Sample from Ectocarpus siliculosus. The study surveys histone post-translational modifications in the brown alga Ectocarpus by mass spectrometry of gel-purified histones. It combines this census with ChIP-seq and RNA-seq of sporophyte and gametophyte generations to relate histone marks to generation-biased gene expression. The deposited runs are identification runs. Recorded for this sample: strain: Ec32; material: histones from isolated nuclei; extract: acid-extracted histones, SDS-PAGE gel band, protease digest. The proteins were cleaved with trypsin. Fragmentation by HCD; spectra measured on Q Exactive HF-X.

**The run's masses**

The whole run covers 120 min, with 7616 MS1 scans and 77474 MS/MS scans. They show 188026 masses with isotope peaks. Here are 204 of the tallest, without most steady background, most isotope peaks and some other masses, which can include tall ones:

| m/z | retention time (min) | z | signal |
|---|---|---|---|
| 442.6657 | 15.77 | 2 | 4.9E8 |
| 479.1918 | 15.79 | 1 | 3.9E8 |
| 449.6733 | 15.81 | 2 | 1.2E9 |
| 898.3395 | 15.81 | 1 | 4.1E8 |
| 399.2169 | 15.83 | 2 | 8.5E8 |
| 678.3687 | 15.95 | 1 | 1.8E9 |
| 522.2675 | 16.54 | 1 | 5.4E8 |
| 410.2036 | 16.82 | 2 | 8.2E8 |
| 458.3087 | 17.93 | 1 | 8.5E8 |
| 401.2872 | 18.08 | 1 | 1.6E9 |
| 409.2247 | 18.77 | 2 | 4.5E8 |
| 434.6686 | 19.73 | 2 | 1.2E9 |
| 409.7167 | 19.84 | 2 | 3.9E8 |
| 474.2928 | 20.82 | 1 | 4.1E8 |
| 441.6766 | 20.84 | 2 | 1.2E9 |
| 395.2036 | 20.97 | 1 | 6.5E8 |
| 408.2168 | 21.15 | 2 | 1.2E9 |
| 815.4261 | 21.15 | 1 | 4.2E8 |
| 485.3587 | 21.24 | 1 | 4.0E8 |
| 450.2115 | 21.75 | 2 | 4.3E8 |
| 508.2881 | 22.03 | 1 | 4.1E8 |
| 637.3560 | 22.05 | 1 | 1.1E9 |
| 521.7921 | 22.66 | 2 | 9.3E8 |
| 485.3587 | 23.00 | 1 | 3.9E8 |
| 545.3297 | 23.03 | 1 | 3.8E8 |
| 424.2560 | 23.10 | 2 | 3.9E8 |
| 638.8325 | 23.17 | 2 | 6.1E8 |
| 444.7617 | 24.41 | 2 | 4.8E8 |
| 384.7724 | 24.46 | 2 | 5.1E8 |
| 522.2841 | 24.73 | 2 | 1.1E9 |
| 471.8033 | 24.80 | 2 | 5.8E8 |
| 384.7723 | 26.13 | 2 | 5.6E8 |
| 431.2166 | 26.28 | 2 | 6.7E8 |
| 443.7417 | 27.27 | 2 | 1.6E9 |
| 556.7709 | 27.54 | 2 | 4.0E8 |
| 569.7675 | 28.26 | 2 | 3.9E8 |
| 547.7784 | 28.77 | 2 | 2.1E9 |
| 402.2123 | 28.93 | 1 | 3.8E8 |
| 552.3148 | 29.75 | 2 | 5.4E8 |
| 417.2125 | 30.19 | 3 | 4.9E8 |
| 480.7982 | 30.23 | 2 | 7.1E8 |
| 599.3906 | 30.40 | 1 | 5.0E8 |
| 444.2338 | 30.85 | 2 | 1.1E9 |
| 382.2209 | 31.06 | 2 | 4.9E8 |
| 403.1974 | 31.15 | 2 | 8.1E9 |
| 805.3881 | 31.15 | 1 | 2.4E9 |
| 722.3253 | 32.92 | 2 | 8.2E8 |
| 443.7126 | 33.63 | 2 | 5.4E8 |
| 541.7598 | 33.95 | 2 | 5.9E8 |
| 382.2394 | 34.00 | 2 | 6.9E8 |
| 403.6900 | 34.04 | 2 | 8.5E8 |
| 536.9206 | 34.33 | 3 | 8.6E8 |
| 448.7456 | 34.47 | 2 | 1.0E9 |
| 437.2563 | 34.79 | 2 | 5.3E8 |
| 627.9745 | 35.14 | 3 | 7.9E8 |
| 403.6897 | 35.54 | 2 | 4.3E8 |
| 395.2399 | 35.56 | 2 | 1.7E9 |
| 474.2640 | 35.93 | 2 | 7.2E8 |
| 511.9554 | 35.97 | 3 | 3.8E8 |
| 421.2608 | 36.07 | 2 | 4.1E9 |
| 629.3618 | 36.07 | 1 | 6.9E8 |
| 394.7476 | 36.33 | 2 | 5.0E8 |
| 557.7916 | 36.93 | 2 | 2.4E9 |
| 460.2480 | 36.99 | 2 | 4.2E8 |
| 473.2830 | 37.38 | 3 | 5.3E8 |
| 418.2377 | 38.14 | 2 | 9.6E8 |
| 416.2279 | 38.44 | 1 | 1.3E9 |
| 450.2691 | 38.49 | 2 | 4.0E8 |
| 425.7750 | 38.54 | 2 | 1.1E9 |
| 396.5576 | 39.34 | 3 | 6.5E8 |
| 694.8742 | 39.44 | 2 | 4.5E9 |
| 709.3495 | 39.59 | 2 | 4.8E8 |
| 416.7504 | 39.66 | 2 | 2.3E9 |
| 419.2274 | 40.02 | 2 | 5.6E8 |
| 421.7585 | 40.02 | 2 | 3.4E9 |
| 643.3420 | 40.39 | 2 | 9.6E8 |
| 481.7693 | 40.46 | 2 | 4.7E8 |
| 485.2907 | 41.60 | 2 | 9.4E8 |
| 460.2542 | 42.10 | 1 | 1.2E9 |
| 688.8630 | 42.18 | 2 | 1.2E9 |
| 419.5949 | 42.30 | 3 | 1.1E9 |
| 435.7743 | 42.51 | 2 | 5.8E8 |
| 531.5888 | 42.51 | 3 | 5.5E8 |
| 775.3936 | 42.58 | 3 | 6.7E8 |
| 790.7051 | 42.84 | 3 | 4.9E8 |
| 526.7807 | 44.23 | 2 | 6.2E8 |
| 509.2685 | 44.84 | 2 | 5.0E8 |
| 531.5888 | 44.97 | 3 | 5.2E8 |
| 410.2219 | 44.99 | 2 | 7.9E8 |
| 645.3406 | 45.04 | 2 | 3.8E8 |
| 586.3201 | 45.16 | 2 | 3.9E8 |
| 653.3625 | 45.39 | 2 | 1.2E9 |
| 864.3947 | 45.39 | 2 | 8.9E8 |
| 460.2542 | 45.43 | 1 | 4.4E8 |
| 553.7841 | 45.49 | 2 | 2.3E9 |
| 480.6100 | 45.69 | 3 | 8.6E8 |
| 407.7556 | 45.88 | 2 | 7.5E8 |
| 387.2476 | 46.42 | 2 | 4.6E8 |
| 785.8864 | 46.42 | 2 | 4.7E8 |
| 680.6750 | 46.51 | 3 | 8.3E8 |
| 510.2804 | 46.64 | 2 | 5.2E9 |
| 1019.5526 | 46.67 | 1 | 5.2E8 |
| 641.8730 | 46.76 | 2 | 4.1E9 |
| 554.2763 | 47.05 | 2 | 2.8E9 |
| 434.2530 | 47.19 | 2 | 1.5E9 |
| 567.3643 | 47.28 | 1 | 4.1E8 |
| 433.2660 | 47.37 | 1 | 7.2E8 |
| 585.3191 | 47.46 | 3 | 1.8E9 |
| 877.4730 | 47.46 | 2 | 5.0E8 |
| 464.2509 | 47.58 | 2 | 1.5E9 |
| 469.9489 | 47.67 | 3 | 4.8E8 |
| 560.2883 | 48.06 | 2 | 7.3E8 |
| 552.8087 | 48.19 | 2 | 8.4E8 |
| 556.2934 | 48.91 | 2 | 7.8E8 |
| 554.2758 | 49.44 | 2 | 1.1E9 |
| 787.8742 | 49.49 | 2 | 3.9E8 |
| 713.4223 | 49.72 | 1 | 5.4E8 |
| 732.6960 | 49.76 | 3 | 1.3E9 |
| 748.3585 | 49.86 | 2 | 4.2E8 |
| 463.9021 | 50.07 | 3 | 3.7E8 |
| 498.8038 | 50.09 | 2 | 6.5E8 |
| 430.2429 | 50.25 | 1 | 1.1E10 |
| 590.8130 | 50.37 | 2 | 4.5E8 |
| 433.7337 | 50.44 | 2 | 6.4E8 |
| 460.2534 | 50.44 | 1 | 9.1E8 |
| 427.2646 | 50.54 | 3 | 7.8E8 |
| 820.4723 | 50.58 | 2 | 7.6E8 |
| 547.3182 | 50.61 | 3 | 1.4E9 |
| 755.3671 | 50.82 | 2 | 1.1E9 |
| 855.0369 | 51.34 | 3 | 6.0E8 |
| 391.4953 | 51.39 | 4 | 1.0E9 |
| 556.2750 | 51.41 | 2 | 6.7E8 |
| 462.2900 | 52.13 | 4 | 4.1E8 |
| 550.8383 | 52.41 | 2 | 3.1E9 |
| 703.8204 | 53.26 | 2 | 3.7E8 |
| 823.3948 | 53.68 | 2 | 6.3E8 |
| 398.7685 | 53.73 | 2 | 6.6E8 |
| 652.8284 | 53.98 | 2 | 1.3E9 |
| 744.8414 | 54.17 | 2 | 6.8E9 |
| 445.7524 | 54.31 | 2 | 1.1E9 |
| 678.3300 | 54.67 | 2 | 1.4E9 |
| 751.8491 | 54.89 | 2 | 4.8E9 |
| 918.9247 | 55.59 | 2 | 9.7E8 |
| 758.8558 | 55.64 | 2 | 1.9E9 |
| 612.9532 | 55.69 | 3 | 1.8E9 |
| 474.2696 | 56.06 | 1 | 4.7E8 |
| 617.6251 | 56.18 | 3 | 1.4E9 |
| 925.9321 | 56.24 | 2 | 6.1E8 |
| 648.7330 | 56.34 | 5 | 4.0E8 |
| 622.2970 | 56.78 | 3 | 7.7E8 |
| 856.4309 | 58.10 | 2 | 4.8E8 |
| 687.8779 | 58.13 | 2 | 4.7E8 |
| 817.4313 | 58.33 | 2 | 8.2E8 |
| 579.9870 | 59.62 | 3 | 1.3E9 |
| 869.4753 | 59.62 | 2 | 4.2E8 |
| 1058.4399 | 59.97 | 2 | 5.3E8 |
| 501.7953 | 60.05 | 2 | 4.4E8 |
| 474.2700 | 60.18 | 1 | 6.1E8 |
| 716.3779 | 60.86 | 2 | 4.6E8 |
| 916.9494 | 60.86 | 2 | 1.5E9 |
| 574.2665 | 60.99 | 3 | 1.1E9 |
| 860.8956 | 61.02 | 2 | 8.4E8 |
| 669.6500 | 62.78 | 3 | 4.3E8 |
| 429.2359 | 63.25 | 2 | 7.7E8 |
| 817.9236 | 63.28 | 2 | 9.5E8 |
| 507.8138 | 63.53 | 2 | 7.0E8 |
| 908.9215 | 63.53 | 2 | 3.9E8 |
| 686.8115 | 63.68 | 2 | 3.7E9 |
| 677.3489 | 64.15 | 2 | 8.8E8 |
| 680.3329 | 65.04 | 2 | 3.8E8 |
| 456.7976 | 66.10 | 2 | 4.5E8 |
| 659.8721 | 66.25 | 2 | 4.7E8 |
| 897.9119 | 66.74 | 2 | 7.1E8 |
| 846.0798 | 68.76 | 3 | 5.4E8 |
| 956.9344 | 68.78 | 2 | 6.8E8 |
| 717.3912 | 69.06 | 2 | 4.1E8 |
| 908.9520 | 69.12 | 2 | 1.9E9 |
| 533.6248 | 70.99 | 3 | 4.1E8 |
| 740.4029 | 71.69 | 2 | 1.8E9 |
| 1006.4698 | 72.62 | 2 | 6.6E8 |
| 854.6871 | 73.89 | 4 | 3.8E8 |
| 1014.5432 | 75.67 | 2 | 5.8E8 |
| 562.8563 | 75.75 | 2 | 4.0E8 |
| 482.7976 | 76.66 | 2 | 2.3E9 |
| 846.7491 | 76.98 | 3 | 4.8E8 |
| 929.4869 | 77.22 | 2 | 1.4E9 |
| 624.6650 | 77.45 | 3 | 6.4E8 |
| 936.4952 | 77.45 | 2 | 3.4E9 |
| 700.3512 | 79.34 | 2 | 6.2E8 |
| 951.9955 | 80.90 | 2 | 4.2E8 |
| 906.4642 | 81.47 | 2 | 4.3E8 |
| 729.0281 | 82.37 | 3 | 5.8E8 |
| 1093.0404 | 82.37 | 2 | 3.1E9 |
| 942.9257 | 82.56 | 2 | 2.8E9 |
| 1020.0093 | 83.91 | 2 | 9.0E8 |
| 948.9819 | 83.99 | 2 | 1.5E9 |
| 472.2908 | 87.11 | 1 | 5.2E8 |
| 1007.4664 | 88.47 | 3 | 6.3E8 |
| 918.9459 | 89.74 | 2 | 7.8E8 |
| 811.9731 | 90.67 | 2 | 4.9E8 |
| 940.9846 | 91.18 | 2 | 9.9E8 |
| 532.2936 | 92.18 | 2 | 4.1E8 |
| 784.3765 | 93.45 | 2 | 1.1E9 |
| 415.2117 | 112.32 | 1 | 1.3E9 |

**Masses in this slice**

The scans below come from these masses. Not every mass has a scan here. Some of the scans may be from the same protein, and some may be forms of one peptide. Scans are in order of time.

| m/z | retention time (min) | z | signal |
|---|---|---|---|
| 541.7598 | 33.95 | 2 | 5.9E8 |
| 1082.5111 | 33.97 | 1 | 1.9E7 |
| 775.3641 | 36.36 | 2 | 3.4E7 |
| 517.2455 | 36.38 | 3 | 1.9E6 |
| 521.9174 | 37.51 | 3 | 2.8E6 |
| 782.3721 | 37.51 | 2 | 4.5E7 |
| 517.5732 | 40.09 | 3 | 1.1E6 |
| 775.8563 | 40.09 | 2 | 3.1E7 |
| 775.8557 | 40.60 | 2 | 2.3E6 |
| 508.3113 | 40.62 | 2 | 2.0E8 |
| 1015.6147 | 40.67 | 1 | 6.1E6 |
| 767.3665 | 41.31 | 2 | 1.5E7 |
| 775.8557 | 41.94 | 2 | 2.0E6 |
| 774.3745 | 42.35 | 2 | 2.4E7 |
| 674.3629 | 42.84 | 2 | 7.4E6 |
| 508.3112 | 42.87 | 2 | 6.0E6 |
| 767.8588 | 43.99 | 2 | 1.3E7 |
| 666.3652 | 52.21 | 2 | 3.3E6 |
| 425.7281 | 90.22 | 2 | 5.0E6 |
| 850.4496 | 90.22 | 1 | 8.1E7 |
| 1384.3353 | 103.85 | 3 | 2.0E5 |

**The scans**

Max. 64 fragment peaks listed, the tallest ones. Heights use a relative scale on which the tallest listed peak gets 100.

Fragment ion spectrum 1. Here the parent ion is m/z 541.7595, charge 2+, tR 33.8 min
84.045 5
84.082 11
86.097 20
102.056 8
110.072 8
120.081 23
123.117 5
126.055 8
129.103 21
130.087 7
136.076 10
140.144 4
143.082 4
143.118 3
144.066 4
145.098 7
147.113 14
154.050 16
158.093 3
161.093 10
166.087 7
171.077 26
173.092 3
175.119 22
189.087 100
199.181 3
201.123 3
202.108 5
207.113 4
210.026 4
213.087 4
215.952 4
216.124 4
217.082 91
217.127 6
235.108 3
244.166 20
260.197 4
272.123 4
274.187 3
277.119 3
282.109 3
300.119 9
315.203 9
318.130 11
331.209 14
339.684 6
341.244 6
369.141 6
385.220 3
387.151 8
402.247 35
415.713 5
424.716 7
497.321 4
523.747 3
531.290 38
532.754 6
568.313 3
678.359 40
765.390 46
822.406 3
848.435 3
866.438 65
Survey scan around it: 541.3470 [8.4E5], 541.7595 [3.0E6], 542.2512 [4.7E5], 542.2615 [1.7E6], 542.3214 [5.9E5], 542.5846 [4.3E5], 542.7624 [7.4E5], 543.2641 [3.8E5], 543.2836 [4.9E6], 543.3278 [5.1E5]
Proposed peptide: SETSFEAGVR
Reliability: secure, 99%
Labelled peaks:
m/z 175.12: y1
m/z 274.19: y2
m/z 331.21: y3
m/z 402.25: y4
m/z 531.29: y5
m/z 678.36: y6
m/z 339.68: y6^2
m/z 765.39: y7
m/z 866.44: y8
m/z 217.08: b2
m/z 318.13: b3
m/z 158.09: y1-17
m/z 385.22: y4-17
m/z 848.44: y8-18
m/z 424.72: y8-18^2
m/z 300.12: b3-18
m/z 387.15: b4-18
m/z 189.09: a2
m/z 532.75: precursor-18^2
m/z 207.11: SF-28 internal
m/z 235.11: SF internal
m/z 277.12: FE internal
m/z 84.05: imm. E-18
m/z 102.06: imm. E
m/z 120.08: imm. F

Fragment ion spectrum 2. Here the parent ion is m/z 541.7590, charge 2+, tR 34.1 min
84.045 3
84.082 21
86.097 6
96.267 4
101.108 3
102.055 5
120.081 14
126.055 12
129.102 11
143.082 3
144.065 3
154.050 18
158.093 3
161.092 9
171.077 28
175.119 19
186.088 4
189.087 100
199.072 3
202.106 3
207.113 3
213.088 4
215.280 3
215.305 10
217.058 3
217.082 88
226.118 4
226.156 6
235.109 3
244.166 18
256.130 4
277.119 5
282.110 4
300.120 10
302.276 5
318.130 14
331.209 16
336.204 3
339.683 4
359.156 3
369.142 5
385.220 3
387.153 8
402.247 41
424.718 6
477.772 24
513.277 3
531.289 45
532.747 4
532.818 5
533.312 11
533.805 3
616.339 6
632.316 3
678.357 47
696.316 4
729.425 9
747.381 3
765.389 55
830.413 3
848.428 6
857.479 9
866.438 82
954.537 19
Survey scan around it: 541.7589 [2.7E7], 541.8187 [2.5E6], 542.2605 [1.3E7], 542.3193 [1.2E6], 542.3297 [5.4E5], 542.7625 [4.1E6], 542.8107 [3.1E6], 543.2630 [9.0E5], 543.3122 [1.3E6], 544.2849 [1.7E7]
The same precursor as scan 1 and at about the same time. Recurring here: scan 1's y1, y3, y4, y5, y6, y6^2, y7 and y8.
Proposed peptide: SETSFEAGVR
Reliability: secure, 99%
Labelled peaks:
m/z 175.12: y1
m/z 331.21: y3
m/z 402.25: y4
m/z 531.29: y5
m/z 678.36: y6
m/z 339.68: y6^2
m/z 765.39: y7
m/z 866.44: y8
m/z 217.08: b2
m/z 318.13: b3
m/z 158.09: y1-17
m/z 385.22: y4-17
m/z 513.28: y5-18
m/z 747.38: y7-18
m/z 848.43: y8-18
m/z 424.72: y8-18^2
m/z 199.07: b2-18
m/z 300.12: b3-18
m/z 387.15: b4-18
m/z 189.09: a2
m/z 207.11: SF-28 internal
m/z 235.11: SF internal
m/z 277.12: FE internal
m/z 84.05: imm. E-18
m/z 102.06: imm. E
m/z 120.08: imm. F

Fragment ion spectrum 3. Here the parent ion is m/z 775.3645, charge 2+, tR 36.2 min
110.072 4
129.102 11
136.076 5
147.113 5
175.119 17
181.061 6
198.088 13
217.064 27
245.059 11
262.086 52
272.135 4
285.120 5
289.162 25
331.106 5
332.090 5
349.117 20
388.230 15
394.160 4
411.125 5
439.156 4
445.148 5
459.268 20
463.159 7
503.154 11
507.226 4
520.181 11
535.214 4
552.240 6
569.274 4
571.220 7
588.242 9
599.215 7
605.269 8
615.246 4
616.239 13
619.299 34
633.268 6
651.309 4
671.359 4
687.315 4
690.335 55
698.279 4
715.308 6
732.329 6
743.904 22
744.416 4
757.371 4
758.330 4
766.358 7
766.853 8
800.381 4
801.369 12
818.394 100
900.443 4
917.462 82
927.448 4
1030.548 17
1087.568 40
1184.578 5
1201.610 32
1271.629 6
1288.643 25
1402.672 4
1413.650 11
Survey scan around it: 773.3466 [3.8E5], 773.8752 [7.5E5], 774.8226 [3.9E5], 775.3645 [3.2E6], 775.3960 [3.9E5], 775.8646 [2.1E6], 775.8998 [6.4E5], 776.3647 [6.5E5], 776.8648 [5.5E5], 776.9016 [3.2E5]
Proposed peptide: M[+15.9949]NSNGLVQAC[+57.0215]AVNR
Reliability: secure, 99%
Labelled peaks:
m/z 175.12: y1
m/z 289.16: y2
m/z 388.23: y3
m/z 459.27: y4
m/z 619.30: y5
m/z 690.34: y6
m/z 818.39: y7
m/z 917.46: y8
m/z 1030.55: y9
m/z 1087.57: y10
m/z 1201.61: y11
m/z 1288.64: y12
m/z 262.09: b2
m/z 349.12: b3
m/z 463.16: b4
m/z 520.18: b5
m/z 633.27: b6
m/z 732.33: b7
m/z 272.14: y2-17
m/z 801.37: y7-17
m/z 900.44: y8-17
m/z 1184.58: y11-17
m/z 198.09: b2-64
m/z 245.06: b2-17
m/z 285.12: b3-64
m/z 331.11: b3-18
m/z 332.09: b3-17
m/z 445.15: b4-18
m/z 503.15: b5-17
m/z 616.24: b6-17
m/z 715.31: b7-17
m/z 605.27: a6
m/z 766.36: precursor-18^2
m/z 766.85: precursor-17^2

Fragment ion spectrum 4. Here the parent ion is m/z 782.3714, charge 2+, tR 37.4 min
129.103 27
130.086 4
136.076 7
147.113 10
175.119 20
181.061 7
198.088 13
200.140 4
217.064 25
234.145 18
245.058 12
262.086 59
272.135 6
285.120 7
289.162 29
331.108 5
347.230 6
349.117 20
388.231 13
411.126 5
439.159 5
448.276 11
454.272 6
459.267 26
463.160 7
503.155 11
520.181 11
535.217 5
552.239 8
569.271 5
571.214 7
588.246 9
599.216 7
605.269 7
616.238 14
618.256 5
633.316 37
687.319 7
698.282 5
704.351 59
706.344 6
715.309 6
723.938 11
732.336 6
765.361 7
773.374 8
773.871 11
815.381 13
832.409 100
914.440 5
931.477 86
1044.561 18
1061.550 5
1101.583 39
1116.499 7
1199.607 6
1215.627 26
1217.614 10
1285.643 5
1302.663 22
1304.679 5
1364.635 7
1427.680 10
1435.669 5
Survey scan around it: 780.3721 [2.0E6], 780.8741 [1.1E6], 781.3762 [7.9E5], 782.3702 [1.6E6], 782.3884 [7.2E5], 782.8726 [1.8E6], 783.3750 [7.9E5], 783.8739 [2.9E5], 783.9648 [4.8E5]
Relative to scan 3, the neutral mass is about 14.01 Da heavier. Shared peaks include that scan's b3, b4, b5, b7, y1, y2, y3 and y4. Shifted by that mass: that scan's y5 to 633.32, y6 to 704.35, y7 to 832.41, y8 to 931.48, y9 to 1044.56.
Proposed peptide: M[+15.9949]NSNGLVQAC[+71.0371]AVNR
Reliability: probable, 90%
Labelled peaks:
m/z 175.12: y1
m/z 289.16: y2
m/z 388.23: y3
m/z 459.27: y4
m/z 633.32: y5
m/z 704.35: y6
m/z 832.41: y7
m/z 931.48: y8
m/z 1044.56: y9
m/z 1101.58: y10
m/z 1215.63: y11
m/z 1302.66: y12
m/z 262.09: b2
m/z 349.12: b3
m/z 463.16: b4
m/z 520.18: b5
m/z 732.34: b7
m/z 272.14: y2-17
m/z 687.32: y6-17
m/z 815.38: y7-17
m/z 1285.64: y12-17
m/z 198.09: b2-64
m/z 245.06: b2-17
m/z 285.12: b3-64
m/z 331.11: b3-18
m/z 503.16: b5-17
m/z 569.27: b6-64
m/z 616.24: b6-17
m/z 715.31: b7-17

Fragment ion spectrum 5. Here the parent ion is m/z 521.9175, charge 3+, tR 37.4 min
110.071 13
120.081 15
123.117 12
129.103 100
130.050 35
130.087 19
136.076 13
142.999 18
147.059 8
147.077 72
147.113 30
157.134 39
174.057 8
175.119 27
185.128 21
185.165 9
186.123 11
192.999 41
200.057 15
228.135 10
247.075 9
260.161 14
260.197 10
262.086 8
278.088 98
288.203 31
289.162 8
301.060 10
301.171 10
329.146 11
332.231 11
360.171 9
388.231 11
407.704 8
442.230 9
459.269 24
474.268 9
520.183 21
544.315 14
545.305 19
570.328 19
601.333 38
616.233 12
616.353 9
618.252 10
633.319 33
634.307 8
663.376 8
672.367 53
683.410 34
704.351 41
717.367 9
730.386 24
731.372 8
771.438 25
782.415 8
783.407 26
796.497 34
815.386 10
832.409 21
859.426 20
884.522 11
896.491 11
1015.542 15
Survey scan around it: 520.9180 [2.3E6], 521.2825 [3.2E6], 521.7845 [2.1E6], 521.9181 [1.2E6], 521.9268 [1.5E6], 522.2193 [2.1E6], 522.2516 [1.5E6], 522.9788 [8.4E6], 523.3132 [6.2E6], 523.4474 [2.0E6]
Same neutral mass as scan 4, at another charge and at about the same time. The peaks in common include that scan's b5, y1, y2, y3, y4, y5, y6 and y7.
Proposed peptide: M[+15.9949]NSNGLVQAC[+71.0371]AVNR
Reliability: probable, 90%
Labelled peaks:
m/z 175.12: y1
m/z 289.16: y2
m/z 388.23: y3
m/z 459.27: y4
m/z 633.32: y5
m/z 704.35: y6
m/z 832.41: y7
m/z 262.09: b2
m/z 520.18: b5
m/z 815.39: y7-17
m/z 616.23: b6-17

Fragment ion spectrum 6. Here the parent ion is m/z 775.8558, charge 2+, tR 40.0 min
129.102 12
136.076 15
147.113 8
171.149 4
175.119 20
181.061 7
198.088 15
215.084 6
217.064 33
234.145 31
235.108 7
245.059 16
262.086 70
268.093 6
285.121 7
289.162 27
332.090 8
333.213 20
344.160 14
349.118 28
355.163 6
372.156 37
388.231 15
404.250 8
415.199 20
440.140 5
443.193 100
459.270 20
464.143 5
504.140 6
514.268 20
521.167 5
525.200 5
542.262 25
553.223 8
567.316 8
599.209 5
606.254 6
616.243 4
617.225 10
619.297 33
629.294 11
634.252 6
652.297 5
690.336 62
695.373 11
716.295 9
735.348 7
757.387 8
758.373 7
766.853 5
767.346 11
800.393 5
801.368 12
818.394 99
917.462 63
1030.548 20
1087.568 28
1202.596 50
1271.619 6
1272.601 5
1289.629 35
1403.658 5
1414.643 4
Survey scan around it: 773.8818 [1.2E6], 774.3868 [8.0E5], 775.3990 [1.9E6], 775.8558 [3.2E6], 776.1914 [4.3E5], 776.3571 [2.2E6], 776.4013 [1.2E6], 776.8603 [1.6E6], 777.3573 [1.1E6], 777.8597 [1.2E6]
Compared with scan 3, the neutral mass is about 0.98 Da heavier. Recurring here: that scan's y3, y4, y5, y6, y7, y8, y9 and y10. Shifted by that mass: scan 3's b4 to 464.14, b5 to 521.17, b6 to 634.25, y11 to 1202.60, y12 to 1289.63.
Proposed peptide: M[+15.9949]NSN[+0.9840]GLVQAC[+57.0215]AVNR
Reliability: secure, 99%
Labelled peaks:
m/z 175.12: y1
m/z 289.16: y2
m/z 388.23: y3
m/z 459.27: y4
m/z 619.30: y5
m/z 690.34: y6
m/z 818.39: y7
m/z 917.46: y8
m/z 1030.55: y9
m/z 1087.57: y10
m/z 1202.60: y11
m/z 1289.63: y12
m/z 262.09: b2
m/z 349.12: b3
m/z 464.14: b4
m/z 521.17: b5
m/z 634.25: b6
m/z 801.37: y7-17
m/z 1271.62: y12-18
m/z 1272.60: y12-17
m/z 198.09: b2-64
m/z 245.06: b2-17
m/z 285.12: b3-64
m/z 332.09: b3-17
m/z 504.14: b5-17
m/z 616.24: b6-18
m/z 617.23: b6-17
m/z 716.30: b7-17
m/z 606.25: a6
m/z 766.85: precursor-18^2
m/z 767.35: precursor-17^2

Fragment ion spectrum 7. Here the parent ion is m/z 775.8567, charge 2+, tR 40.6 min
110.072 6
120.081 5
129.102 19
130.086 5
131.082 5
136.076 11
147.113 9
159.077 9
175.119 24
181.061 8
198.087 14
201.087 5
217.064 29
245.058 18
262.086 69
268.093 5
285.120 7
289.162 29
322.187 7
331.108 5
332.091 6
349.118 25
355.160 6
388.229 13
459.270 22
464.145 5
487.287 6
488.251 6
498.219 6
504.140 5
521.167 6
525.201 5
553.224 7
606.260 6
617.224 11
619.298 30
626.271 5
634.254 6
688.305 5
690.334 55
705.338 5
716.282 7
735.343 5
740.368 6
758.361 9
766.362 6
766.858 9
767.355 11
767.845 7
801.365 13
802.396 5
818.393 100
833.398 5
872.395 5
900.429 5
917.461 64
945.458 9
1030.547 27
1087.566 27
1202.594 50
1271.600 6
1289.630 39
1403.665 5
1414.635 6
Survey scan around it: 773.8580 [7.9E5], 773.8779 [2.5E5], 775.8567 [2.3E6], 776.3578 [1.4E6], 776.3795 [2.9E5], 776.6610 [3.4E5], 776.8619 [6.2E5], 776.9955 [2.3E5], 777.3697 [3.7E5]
The same precursor as scan 6. The peaks in common include scan 6's y5, y6, y7, y8, y9, y10, y11 and y12.
Proposed peptide: M[+15.9949]NSN[+0.9840]GLVQAC[+57.0215]AVNR
Reliability: secure, 99%
Labelled peaks:
m/z 175.12: y1
m/z 289.16: y2
m/z 388.23: y3
m/z 459.27: y4
m/z 619.30: y5
m/z 690.33: y6
m/z 818.39: y7
m/z 917.46: y8
m/z 1030.55: y9
m/z 1087.57: y10
m/z 1202.59: y11
m/z 1289.63: y12
m/z 1403.67: y13
m/z 262.09: b2
m/z 349.12: b3
m/z 464.15: b4
m/z 521.17: b5
m/z 634.25: b6
m/z 801.37: y7-17
m/z 900.43: y8-17
m/z 198.09: b2-64
m/z 245.06: b2-17
m/z 285.12: b3-64
m/z 331.11: b3-18
m/z 332.09: b3-17
m/z 504.14: b5-17
m/z 617.22: b6-17
m/z 766.86: precursor-18^2
m/z 767.36: precursor-18^2 M+1

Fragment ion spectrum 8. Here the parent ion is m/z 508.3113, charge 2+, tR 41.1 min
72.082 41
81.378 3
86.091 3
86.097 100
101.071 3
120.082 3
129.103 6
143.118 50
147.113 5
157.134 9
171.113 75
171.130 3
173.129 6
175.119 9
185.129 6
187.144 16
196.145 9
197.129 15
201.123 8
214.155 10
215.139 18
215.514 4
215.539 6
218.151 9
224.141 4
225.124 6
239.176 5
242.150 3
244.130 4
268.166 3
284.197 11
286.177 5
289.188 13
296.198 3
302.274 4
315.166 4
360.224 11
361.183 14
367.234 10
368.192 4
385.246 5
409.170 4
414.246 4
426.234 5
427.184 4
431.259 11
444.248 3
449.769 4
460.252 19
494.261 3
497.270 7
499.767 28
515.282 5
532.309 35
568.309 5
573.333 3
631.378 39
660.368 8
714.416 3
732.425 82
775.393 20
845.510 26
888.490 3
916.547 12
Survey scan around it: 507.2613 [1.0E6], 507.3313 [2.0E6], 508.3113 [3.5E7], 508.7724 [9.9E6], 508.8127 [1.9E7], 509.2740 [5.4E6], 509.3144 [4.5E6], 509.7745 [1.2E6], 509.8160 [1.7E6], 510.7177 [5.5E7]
Proposed peptide: VAITVTAAAAK
Reliability: secure, 99%
Labelled peaks:
m/z 147.11: y1
m/z 218.15: y2
m/z 289.19: y3
m/z 360.22: y4
m/z 431.26: y5
m/z 532.31: y6
m/z 631.38: y7
m/z 732.43: y8
m/z 845.51: y9
m/z 916.55: y10
m/z 171.11: b2
m/z 284.20: b3
m/z 385.25: b4
m/z 129.10: y1-18
m/z 201.12: y2-17
m/z 515.28: y6-17
m/z 714.42: y8-18
m/z 449.77: y10-18^2
m/z 367.23: b4-18
m/z 143.12: a2
m/z 157.13: AI-28 internal
m/z 185.13: AI internal
m/z 187.14: IT-28 internal
m/z 197.13: IT-18 internal
m/z 215.14: IT internal
m/z 244.13: TAA internal
m/z 268.17: AIT-18 internal
m/z 286.18: AIT internal
m/z 315.17: TAAA internal
m/z 72.08: imm. V
m/z 86.10: imm. L/I

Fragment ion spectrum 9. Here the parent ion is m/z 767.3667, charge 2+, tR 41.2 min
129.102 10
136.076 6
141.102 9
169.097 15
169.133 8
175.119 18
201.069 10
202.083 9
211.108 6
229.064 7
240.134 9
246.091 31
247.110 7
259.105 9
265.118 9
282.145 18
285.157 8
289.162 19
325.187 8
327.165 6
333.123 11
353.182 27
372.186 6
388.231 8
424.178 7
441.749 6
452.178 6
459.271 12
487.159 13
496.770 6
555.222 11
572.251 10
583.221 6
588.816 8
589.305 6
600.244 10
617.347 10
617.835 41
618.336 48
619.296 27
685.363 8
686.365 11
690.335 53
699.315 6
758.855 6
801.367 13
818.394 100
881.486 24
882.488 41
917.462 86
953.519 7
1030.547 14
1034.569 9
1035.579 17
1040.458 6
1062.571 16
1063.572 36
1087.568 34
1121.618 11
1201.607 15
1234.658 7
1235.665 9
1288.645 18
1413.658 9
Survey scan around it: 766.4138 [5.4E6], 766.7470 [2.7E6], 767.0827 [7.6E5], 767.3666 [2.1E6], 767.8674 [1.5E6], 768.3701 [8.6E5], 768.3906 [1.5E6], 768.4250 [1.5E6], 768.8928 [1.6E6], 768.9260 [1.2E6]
Against scan 3, this peptide measures about 16.00 Da lighter. The peaks in common include scan 3's y5, y6, y7, y8, y9, y10, y11 and y12. Moved by the same mass: scan 3's b2 to 246.09, b3 to 333.12.
Proposed peptide: MNSNGLVQAC[+57.0215]AVNR
Reliability: secure, 99%
Labelled peaks:
m/z 175.12: y1
m/z 289.16: y2
m/z 388.23: y3
m/z 459.27: y4
m/z 619.30: y5
m/z 690.34: y6
m/z 818.39: y7
m/z 917.46: y8
m/z 1030.55: y9
m/z 1087.57: y10
m/z 1201.61: y11
m/z 1288.65: y12
m/z 246.09: b2
m/z 333.12: b3
m/z 801.37: y7-17
m/z 229.06: b2-17
m/z 487.16: b5-17
m/z 600.24: b6-17
m/z 699.32: b7-17
m/z 758.86: precursor-17^2
m/z 202.08: NS internal
m/z 259.11: SNG internal
m/z 285.16: NGL internal
m/z 372.19: SNGL internal

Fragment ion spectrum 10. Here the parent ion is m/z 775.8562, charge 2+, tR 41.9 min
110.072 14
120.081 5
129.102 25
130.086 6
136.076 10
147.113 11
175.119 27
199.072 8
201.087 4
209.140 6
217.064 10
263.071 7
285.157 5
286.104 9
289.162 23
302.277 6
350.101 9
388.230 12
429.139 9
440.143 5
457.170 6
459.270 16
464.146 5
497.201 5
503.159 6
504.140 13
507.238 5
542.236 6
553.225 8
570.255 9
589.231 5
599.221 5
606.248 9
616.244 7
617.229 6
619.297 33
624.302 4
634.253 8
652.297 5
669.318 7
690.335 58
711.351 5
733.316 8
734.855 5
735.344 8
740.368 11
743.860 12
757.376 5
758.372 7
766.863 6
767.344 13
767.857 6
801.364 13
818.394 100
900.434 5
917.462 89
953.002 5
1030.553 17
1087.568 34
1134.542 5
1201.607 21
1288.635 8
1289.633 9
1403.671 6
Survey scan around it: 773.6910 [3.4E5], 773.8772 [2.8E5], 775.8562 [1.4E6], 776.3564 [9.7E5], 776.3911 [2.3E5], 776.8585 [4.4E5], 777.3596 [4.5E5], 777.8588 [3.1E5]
The same precursor as scan 6, but 2 min later. A modification may sit on another residue here, which would move the fragments between the two sites. The peaks in common include that scan's y3, y4, y5, y6, y7, y8, y9 and y10.
Proposed peptide: M[+15.9949]N[+0.9840]SNGLVQAC[+57.0215]AVNR
Reliability: secure, 99%
Labelled peaks:
m/z 175.12: y1
m/z 289.16: y2
m/z 388.23: y3
m/z 459.27: y4
m/z 619.30: y5
m/z 690.34: y6
m/z 818.39: y7
m/z 917.46: y8
m/z 1030.55: y9
m/z 1087.57: y10
m/z 1201.61: y11
m/z 1288.64: y12
m/z 1403.67: y13
m/z 263.07: b2
m/z 350.10: b3
m/z 464.15: b4
m/z 634.25: b6
m/z 733.32: b7
m/z 801.36: y7-17
m/z 900.43: y8-17
m/z 199.07: b2-64
m/z 286.10: b3-64
m/z 457.17: b5-64
m/z 503.16: b5-18
m/z 504.14: b5-17
m/z 570.26: b6-64
m/z 616.24: b6-18
m/z 617.23: b6-17
m/z 669.32: b7-64
m/z 743.86: precursor-64^2
m/z 767.34: precursor-17^2
m/z 285.16: NGL internal
m/z 1289.63: y12 M+1

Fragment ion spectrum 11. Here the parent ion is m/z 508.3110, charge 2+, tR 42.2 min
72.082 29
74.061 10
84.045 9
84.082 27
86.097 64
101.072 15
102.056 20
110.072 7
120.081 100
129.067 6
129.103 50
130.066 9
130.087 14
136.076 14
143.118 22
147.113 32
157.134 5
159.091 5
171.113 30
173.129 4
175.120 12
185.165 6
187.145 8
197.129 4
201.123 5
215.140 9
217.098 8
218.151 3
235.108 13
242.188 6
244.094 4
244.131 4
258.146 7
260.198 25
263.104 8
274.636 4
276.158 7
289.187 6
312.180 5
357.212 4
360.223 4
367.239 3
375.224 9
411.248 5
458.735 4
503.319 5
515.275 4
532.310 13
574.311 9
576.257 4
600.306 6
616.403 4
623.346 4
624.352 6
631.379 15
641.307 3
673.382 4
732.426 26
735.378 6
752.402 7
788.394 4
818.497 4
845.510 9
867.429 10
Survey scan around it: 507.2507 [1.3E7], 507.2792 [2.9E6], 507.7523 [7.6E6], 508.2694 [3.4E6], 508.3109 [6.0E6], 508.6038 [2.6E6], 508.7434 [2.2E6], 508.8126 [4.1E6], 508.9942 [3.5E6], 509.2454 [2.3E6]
Same precursor as scan 8. The peaks in common include that scan's y1, y2, y3, y4, y6, y7, y8 and y9.
Proposed peptide: VAITVTAAAAK
Reliability: secure, 99%
Labelled peaks:
m/z 147.11: y1
m/z 218.15: y2
m/z 289.19: y3
m/z 360.22: y4
m/z 532.31: y6
m/z 631.38: y7
m/z 732.43: y8
m/z 845.51: y9
m/z 171.11: b2
m/z 129.10: y1-18
m/z 130.09: y1-17
m/z 201.12: y2-17
m/z 258.15: y6-17^2
m/z 367.24: b4-18
m/z 143.12: a2
m/z 244.13: TAA internal
m/z 72.08: imm. V
m/z 74.06: imm. T
m/z 84.08: imm. K-17
m/z 86.10: imm. L/I
Further peaks fit a co-eluting peptide: KM[+15.9949]NWETTLKDLK/3 at m/z 508.27, with y2 260.20, y3 375.22, y4 503.32, b4 576.26, y5 616.40, y7 818.50

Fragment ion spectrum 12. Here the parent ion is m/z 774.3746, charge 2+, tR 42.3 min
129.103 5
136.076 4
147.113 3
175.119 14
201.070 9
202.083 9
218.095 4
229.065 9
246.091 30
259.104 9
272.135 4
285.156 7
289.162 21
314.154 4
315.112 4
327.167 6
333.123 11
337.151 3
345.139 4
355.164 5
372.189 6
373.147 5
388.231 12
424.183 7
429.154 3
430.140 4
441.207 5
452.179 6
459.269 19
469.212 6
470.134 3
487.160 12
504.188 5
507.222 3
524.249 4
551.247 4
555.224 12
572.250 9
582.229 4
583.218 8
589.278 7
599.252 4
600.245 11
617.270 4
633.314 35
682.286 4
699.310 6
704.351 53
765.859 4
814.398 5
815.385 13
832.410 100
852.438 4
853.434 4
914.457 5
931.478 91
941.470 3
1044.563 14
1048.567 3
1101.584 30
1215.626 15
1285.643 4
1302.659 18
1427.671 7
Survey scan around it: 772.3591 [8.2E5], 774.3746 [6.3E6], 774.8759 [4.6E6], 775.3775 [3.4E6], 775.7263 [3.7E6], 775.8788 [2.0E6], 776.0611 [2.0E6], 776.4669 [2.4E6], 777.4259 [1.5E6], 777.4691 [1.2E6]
Compared with scan 9, this peptide measures about 14.02 Da heavier. Shared peaks include scan 9's b2, b3, y1, y2, y3 and y4. Shifted by that mass: scan 9's y5 to 633.31, y6 to 704.35, y7 to 832.41, y8 to 931.48, y9 to 1044.56.
Proposed peptide: MNSNGLVQAC[+71.0371]AVNR
Reliability: probable, 90%
Labelled peaks:
m/z 175.12: y1
m/z 289.16: y2
m/z 388.23: y3
m/z 459.27: y4
m/z 633.31: y5
m/z 704.35: y6
m/z 832.41: y7
m/z 931.48: y8
m/z 1044.56: y9
m/z 1101.58: y10
m/z 1215.63: y11
m/z 1302.66: y12
m/z 246.09: b2
m/z 333.12: b3
m/z 504.19: b5
m/z 617.27: b6
m/z 272.14: y2-17
m/z 815.39: y7-17
m/z 914.46: y8-17
m/z 1285.64: y12-17
m/z 229.07: b2-17
m/z 315.11: b3-18
m/z 429.15: b4-18
m/z 430.14: b4-17
m/z 487.16: b5-17
m/z 600.25: b6-17
m/z 699.31: b7-17
m/z 218.10: a2
m/z 589.28: a6
m/z 765.86: precursor-17^2
m/z 202.08: NS internal
m/z 259.10: SNG internal
m/z 285.16: NGL internal
m/z 372.19: SNGL internal
m/z 373.15: NSNG internal

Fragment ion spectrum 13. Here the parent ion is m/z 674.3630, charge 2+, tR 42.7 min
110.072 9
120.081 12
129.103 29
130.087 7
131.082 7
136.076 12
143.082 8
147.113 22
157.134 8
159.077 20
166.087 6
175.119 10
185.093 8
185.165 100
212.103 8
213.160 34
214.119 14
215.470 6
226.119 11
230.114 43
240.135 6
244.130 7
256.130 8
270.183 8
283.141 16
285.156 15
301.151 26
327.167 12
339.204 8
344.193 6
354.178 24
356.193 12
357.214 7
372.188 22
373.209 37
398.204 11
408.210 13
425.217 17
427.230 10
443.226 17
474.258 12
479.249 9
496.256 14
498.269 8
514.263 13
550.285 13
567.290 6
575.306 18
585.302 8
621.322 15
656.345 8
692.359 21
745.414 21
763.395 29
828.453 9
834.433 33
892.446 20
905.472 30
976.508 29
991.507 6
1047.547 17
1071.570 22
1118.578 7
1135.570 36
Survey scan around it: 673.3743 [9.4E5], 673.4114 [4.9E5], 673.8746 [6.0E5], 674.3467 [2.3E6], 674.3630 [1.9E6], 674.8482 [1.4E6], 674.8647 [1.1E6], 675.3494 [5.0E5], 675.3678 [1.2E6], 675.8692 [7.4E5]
Proposed peptide: LVGSVM[+15.9949]AVTTPEK
Reliability: secure, 99%
Labelled peaks:
m/z 147.11: y1
m/z 373.21: y3
m/z 474.26: y4
m/z 575.31: y5
m/z 745.41: y7
m/z 892.45: y8
m/z 991.51: y9
m/z 496.26: y9^2
m/z 1135.57: y11
m/z 213.16: b2
m/z 270.18: b3
m/z 357.21: b4
m/z 129.10: y1-18
m/z 130.09: y1-17
m/z 828.45: y8-64
m/z 1071.57: y11-64
m/z 339.20: b4-18
m/z 585.30: b6-18
m/z 656.35: b7-18
m/z 185.17: a2
m/z 226.12: VGS-18 internal
m/z 244.13: VGS internal

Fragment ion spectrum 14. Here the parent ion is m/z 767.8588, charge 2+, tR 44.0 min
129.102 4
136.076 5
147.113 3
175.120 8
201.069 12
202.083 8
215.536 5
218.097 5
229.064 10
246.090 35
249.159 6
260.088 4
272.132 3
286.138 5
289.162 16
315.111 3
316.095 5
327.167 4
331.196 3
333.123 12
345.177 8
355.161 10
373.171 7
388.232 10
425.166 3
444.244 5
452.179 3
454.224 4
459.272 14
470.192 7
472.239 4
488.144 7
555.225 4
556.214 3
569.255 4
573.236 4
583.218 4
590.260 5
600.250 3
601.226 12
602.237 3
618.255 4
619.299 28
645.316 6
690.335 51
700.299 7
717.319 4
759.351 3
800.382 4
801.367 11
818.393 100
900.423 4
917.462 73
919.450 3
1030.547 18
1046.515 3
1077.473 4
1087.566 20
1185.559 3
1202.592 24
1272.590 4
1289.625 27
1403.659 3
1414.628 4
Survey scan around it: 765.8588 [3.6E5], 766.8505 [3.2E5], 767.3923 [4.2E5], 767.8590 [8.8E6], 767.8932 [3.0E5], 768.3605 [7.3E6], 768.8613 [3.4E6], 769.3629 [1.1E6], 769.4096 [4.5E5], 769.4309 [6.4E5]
Compared with scan 9, the neutral mass is about 0.98 Da heavier. The peaks in common include scan 9's y3, y4, y5, y6, y7, y8, y9 and y10. Shifted by that mass: scan 9's y11 to 1202.59, y12 to 1289.63.
Proposed peptide: MNSN[+0.9840]GLVQAC[+57.0215]AVNR
Reliability: secure, 99%
Labelled peaks:
m/z 175.12: y1
m/z 289.16: y2
m/z 388.23: y3
m/z 459.27: y4
m/z 619.30: y5
m/z 690.34: y6
m/z 818.39: y7
m/z 917.46: y8
m/z 1030.55: y9
m/z 1087.57: y10
m/z 1202.59: y11
m/z 1289.63: y12
m/z 645.32: y12^2
m/z 1403.66: y13
m/z 246.09: b2
m/z 333.12: b3
m/z 618.26: b6
m/z 717.32: b7
m/z 272.13: y2-17
m/z 801.37: y7-17
m/z 1185.56: y11-17
m/z 1272.59: y12-17
m/z 229.06: b2-17
m/z 315.11: b3-18
m/z 316.10: b3-17
m/z 488.14: b5-17
m/z 600.25: b6-18
m/z 601.23: b6-17
m/z 700.30: b7-17
m/z 218.10: a2
m/z 590.26: a6
m/z 759.35: precursor-17^2
m/z 202.08: NS internal
m/z 260.09: SN[+0.9840]G internal
m/z 286.14: N[+0.9840]GL internal
m/z 373.17: SN[+0.9840]GL internal

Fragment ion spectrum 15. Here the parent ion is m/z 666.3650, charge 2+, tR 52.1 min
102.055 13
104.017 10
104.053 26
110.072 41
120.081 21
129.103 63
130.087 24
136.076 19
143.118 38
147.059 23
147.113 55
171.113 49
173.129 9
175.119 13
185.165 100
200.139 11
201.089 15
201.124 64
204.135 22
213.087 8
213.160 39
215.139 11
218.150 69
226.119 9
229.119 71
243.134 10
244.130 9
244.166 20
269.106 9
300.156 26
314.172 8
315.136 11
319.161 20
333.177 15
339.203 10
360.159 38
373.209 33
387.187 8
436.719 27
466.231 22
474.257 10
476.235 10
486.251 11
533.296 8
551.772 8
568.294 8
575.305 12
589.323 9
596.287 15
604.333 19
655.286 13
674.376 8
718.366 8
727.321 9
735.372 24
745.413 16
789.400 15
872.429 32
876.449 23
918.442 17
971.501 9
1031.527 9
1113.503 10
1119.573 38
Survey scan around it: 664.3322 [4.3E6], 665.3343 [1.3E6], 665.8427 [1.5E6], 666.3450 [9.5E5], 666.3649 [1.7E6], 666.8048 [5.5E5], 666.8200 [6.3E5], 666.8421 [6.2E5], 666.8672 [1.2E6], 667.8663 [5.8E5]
Relative to scan 13, this peptide measures about 16.00 Da lighter. Shared peaks include that scan's b2, y1, y3, y4, y5 and y7. Moved by the same mass: scan 13's y8 to 876.45, y11 to 1119.57.
Proposed peptide: LVGSVMAVTTPEK
Reliability: secure, 99%
Labelled peaks:
m/z 147.11: y1
m/z 373.21: y3
m/z 474.26: y4
m/z 575.31: y5
m/z 674.38: y6
m/z 745.41: y7
m/z 876.45: y8
m/z 1119.57: y11
m/z 213.16: b2
m/z 129.10: y1-18
m/z 130.09: y1-17
m/z 551.77: y11-17^2
m/z 339.20: b4-18
m/z 185.17: a2
m/z 226.12: VGS-18 internal
m/z 244.13: VGS internal
m/z 300.16: TTP internal
m/z 102.06: imm. E
m/z 104.05: imm. M

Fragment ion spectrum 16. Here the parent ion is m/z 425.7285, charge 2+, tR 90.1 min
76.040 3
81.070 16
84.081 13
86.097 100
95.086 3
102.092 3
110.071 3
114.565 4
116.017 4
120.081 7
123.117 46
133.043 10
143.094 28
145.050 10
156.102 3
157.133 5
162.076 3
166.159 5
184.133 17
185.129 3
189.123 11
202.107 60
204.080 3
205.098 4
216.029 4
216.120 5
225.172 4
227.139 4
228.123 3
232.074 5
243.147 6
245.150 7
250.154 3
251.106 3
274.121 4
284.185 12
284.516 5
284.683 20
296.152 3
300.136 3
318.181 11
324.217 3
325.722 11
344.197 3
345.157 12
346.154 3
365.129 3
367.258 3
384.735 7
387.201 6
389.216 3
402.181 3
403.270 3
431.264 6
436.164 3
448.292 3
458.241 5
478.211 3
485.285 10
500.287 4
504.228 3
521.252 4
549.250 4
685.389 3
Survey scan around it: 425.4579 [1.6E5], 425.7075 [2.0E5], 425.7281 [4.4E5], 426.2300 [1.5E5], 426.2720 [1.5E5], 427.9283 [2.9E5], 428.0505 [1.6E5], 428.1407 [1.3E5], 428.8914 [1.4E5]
Proposed peptide: FGLLC[+57.0215]ALG
Reliability: secure, 98%
Labelled peaks:
m/z 76.04: y1
m/z 189.12: y2
m/z 205.10: b2
m/z 318.18: b3
m/z 431.26: b4
m/z 402.18: y4-18
m/z 403.27: a4
m/z 345.16: LC[+57.0215]A internal
m/z 458.24: LLC[+57.0215]A internal
m/z 86.10: imm. L/I
m/z 120.08: imm. F
m/z 133.04: imm. C(cam)

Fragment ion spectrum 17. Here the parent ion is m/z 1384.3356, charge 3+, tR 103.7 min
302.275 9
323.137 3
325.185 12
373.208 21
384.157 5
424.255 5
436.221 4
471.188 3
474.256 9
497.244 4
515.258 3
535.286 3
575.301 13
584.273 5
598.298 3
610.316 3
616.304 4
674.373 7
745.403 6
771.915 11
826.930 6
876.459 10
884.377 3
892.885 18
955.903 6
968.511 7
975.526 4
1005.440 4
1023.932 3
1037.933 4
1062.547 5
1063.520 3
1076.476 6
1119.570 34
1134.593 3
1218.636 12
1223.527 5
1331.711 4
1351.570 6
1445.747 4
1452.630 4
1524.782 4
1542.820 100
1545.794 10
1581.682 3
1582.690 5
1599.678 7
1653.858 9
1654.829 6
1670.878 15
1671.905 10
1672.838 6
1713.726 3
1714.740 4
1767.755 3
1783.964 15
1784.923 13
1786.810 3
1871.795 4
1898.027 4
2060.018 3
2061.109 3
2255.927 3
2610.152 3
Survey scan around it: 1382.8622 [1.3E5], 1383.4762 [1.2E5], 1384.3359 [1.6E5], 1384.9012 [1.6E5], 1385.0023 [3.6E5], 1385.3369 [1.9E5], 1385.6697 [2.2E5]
Against scan 13, the neutral mass is about 2803.27 Da heavier. Recurring here: that scan's y3, y4, y5 and y7.
Proposed peptide: WGASLTC[+71.0371]TNAM[+15.9949]QTFNASGYYILQPNLVGSVMAVTTPEK
Reliability: favoured, 70%
Competing matches: another sequence or form [outside chance, 30%]
Labelled peaks:
m/z 373.21: y3
m/z 474.26: y4
m/z 575.30: y5
m/z 674.37: y6
m/z 745.40: y7
m/z 876.46: y8
m/z 975.53: y9
m/z 1062.55: y10
m/z 1119.57: y11
m/z 1218.64: y12
m/z 1331.71: y13
m/z 1445.75: y14
m/z 1542.82: y15
m/z 771.92: y15^2
m/z 1670.88: y16
m/z 1783.96: y17
m/z 515.26: b5
m/z 616.30: b6
m/z 1005.44: b9
m/z 1076.48: b10
m/z 1223.53: b11
m/z 1351.57: b12
m/z 1452.63: b13
m/z 1599.68: b14
m/z 1713.73: b15
m/z 1871.80: b17
m/z 1524.78: y15-18
m/z 1653.86: y16-17
m/z 826.93: y16-18^2
m/z 1672.84: y31-17^2
m/z 497.24: b5-18
m/z 598.30: b6-18
m/z 1581.68: b14-18
m/z 1582.69: b14-17
m/z 1767.76: b16-17
m/z 325.19: PNL internal
m/z 384.16: GYY internal
m/z 424.26: PNLV internal
m/z 471.19: SGYY internal
m/z 1714.74: b15 M+1

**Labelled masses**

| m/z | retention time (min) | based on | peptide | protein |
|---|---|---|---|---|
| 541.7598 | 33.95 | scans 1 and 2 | SETSFEAGVR | VDAC |
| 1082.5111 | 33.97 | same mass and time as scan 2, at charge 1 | SETSFEAGVR | VDAC |
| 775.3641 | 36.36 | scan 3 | M[+15.9949]NSNGLVQAC[+57.0215]AVNR | VDAC |
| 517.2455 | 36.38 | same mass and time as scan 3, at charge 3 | M[+15.9949]NSNGLVQAC[+57.0215]AVNR | VDAC |
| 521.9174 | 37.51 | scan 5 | M[+15.9949]NSNGLVQAC[+71.0371]AVNR | VDAC |
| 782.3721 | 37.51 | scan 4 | M[+15.9949]NSNGLVQAC[+71.0371]AVNR | VDAC |
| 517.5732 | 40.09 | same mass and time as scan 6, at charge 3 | M[+15.9949]NSN[+0.9840]GLVQAC[+57.0215]AVNR | VDAC |
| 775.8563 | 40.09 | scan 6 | M[+15.9949]NSN[+0.9840]GLVQAC[+57.0215]AVNR | VDAC |
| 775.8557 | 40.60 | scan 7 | M[+15.9949]NSN[+0.9840]GLVQAC[+57.0215]AVNR | VDAC |
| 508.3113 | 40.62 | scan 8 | VAITVTAAAAK | VDAC |
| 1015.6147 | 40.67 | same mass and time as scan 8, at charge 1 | VAITVTAAAAK | VDAC |
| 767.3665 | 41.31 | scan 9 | MNSNGLVQAC[+57.0215]AVNR | VDAC |
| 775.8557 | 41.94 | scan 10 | M[+15.9949]N[+0.9840]SNGLVQAC[+57.0215]AVNR | VDAC |
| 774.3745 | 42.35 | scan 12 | MNSNGLVQAC[+71.0371]AVNR | VDAC |
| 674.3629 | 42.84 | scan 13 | LVGSVM[+15.9949]AVTTPEK | VDAC |
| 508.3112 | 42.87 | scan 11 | VAITVTAAAAK | VDAC |
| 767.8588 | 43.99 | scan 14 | MNSN[+0.9840]GLVQAC[+57.0215]AVNR | VDAC |
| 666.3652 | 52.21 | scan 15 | LVGSVMAVTTPEK | VDAC |
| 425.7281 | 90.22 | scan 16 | FGLLC[+57.0215]ALG | VDAC |
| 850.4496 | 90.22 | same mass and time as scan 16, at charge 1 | FGLLC[+57.0215]ALG | VDAC |
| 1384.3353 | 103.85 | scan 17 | WGASLTC[+71.0371]TNAM[+15.9949]QTFNASGYYILQPNLVGSVMAVTTPEK (uncertain) | VDAC, if the peptide is right |

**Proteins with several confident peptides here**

- Scans 1, 2, 3, 4, 5, 6, 7, 8, 9, 10, 11, 12, 13, 14, 15 and 16: 5 peptides of Voltage dependent anion channel (VDAC, D8LG27). These scans cover residues 243-265, 278-291, 296-306 and 313-320 of its 320 residues. Scan 17 may belong here too.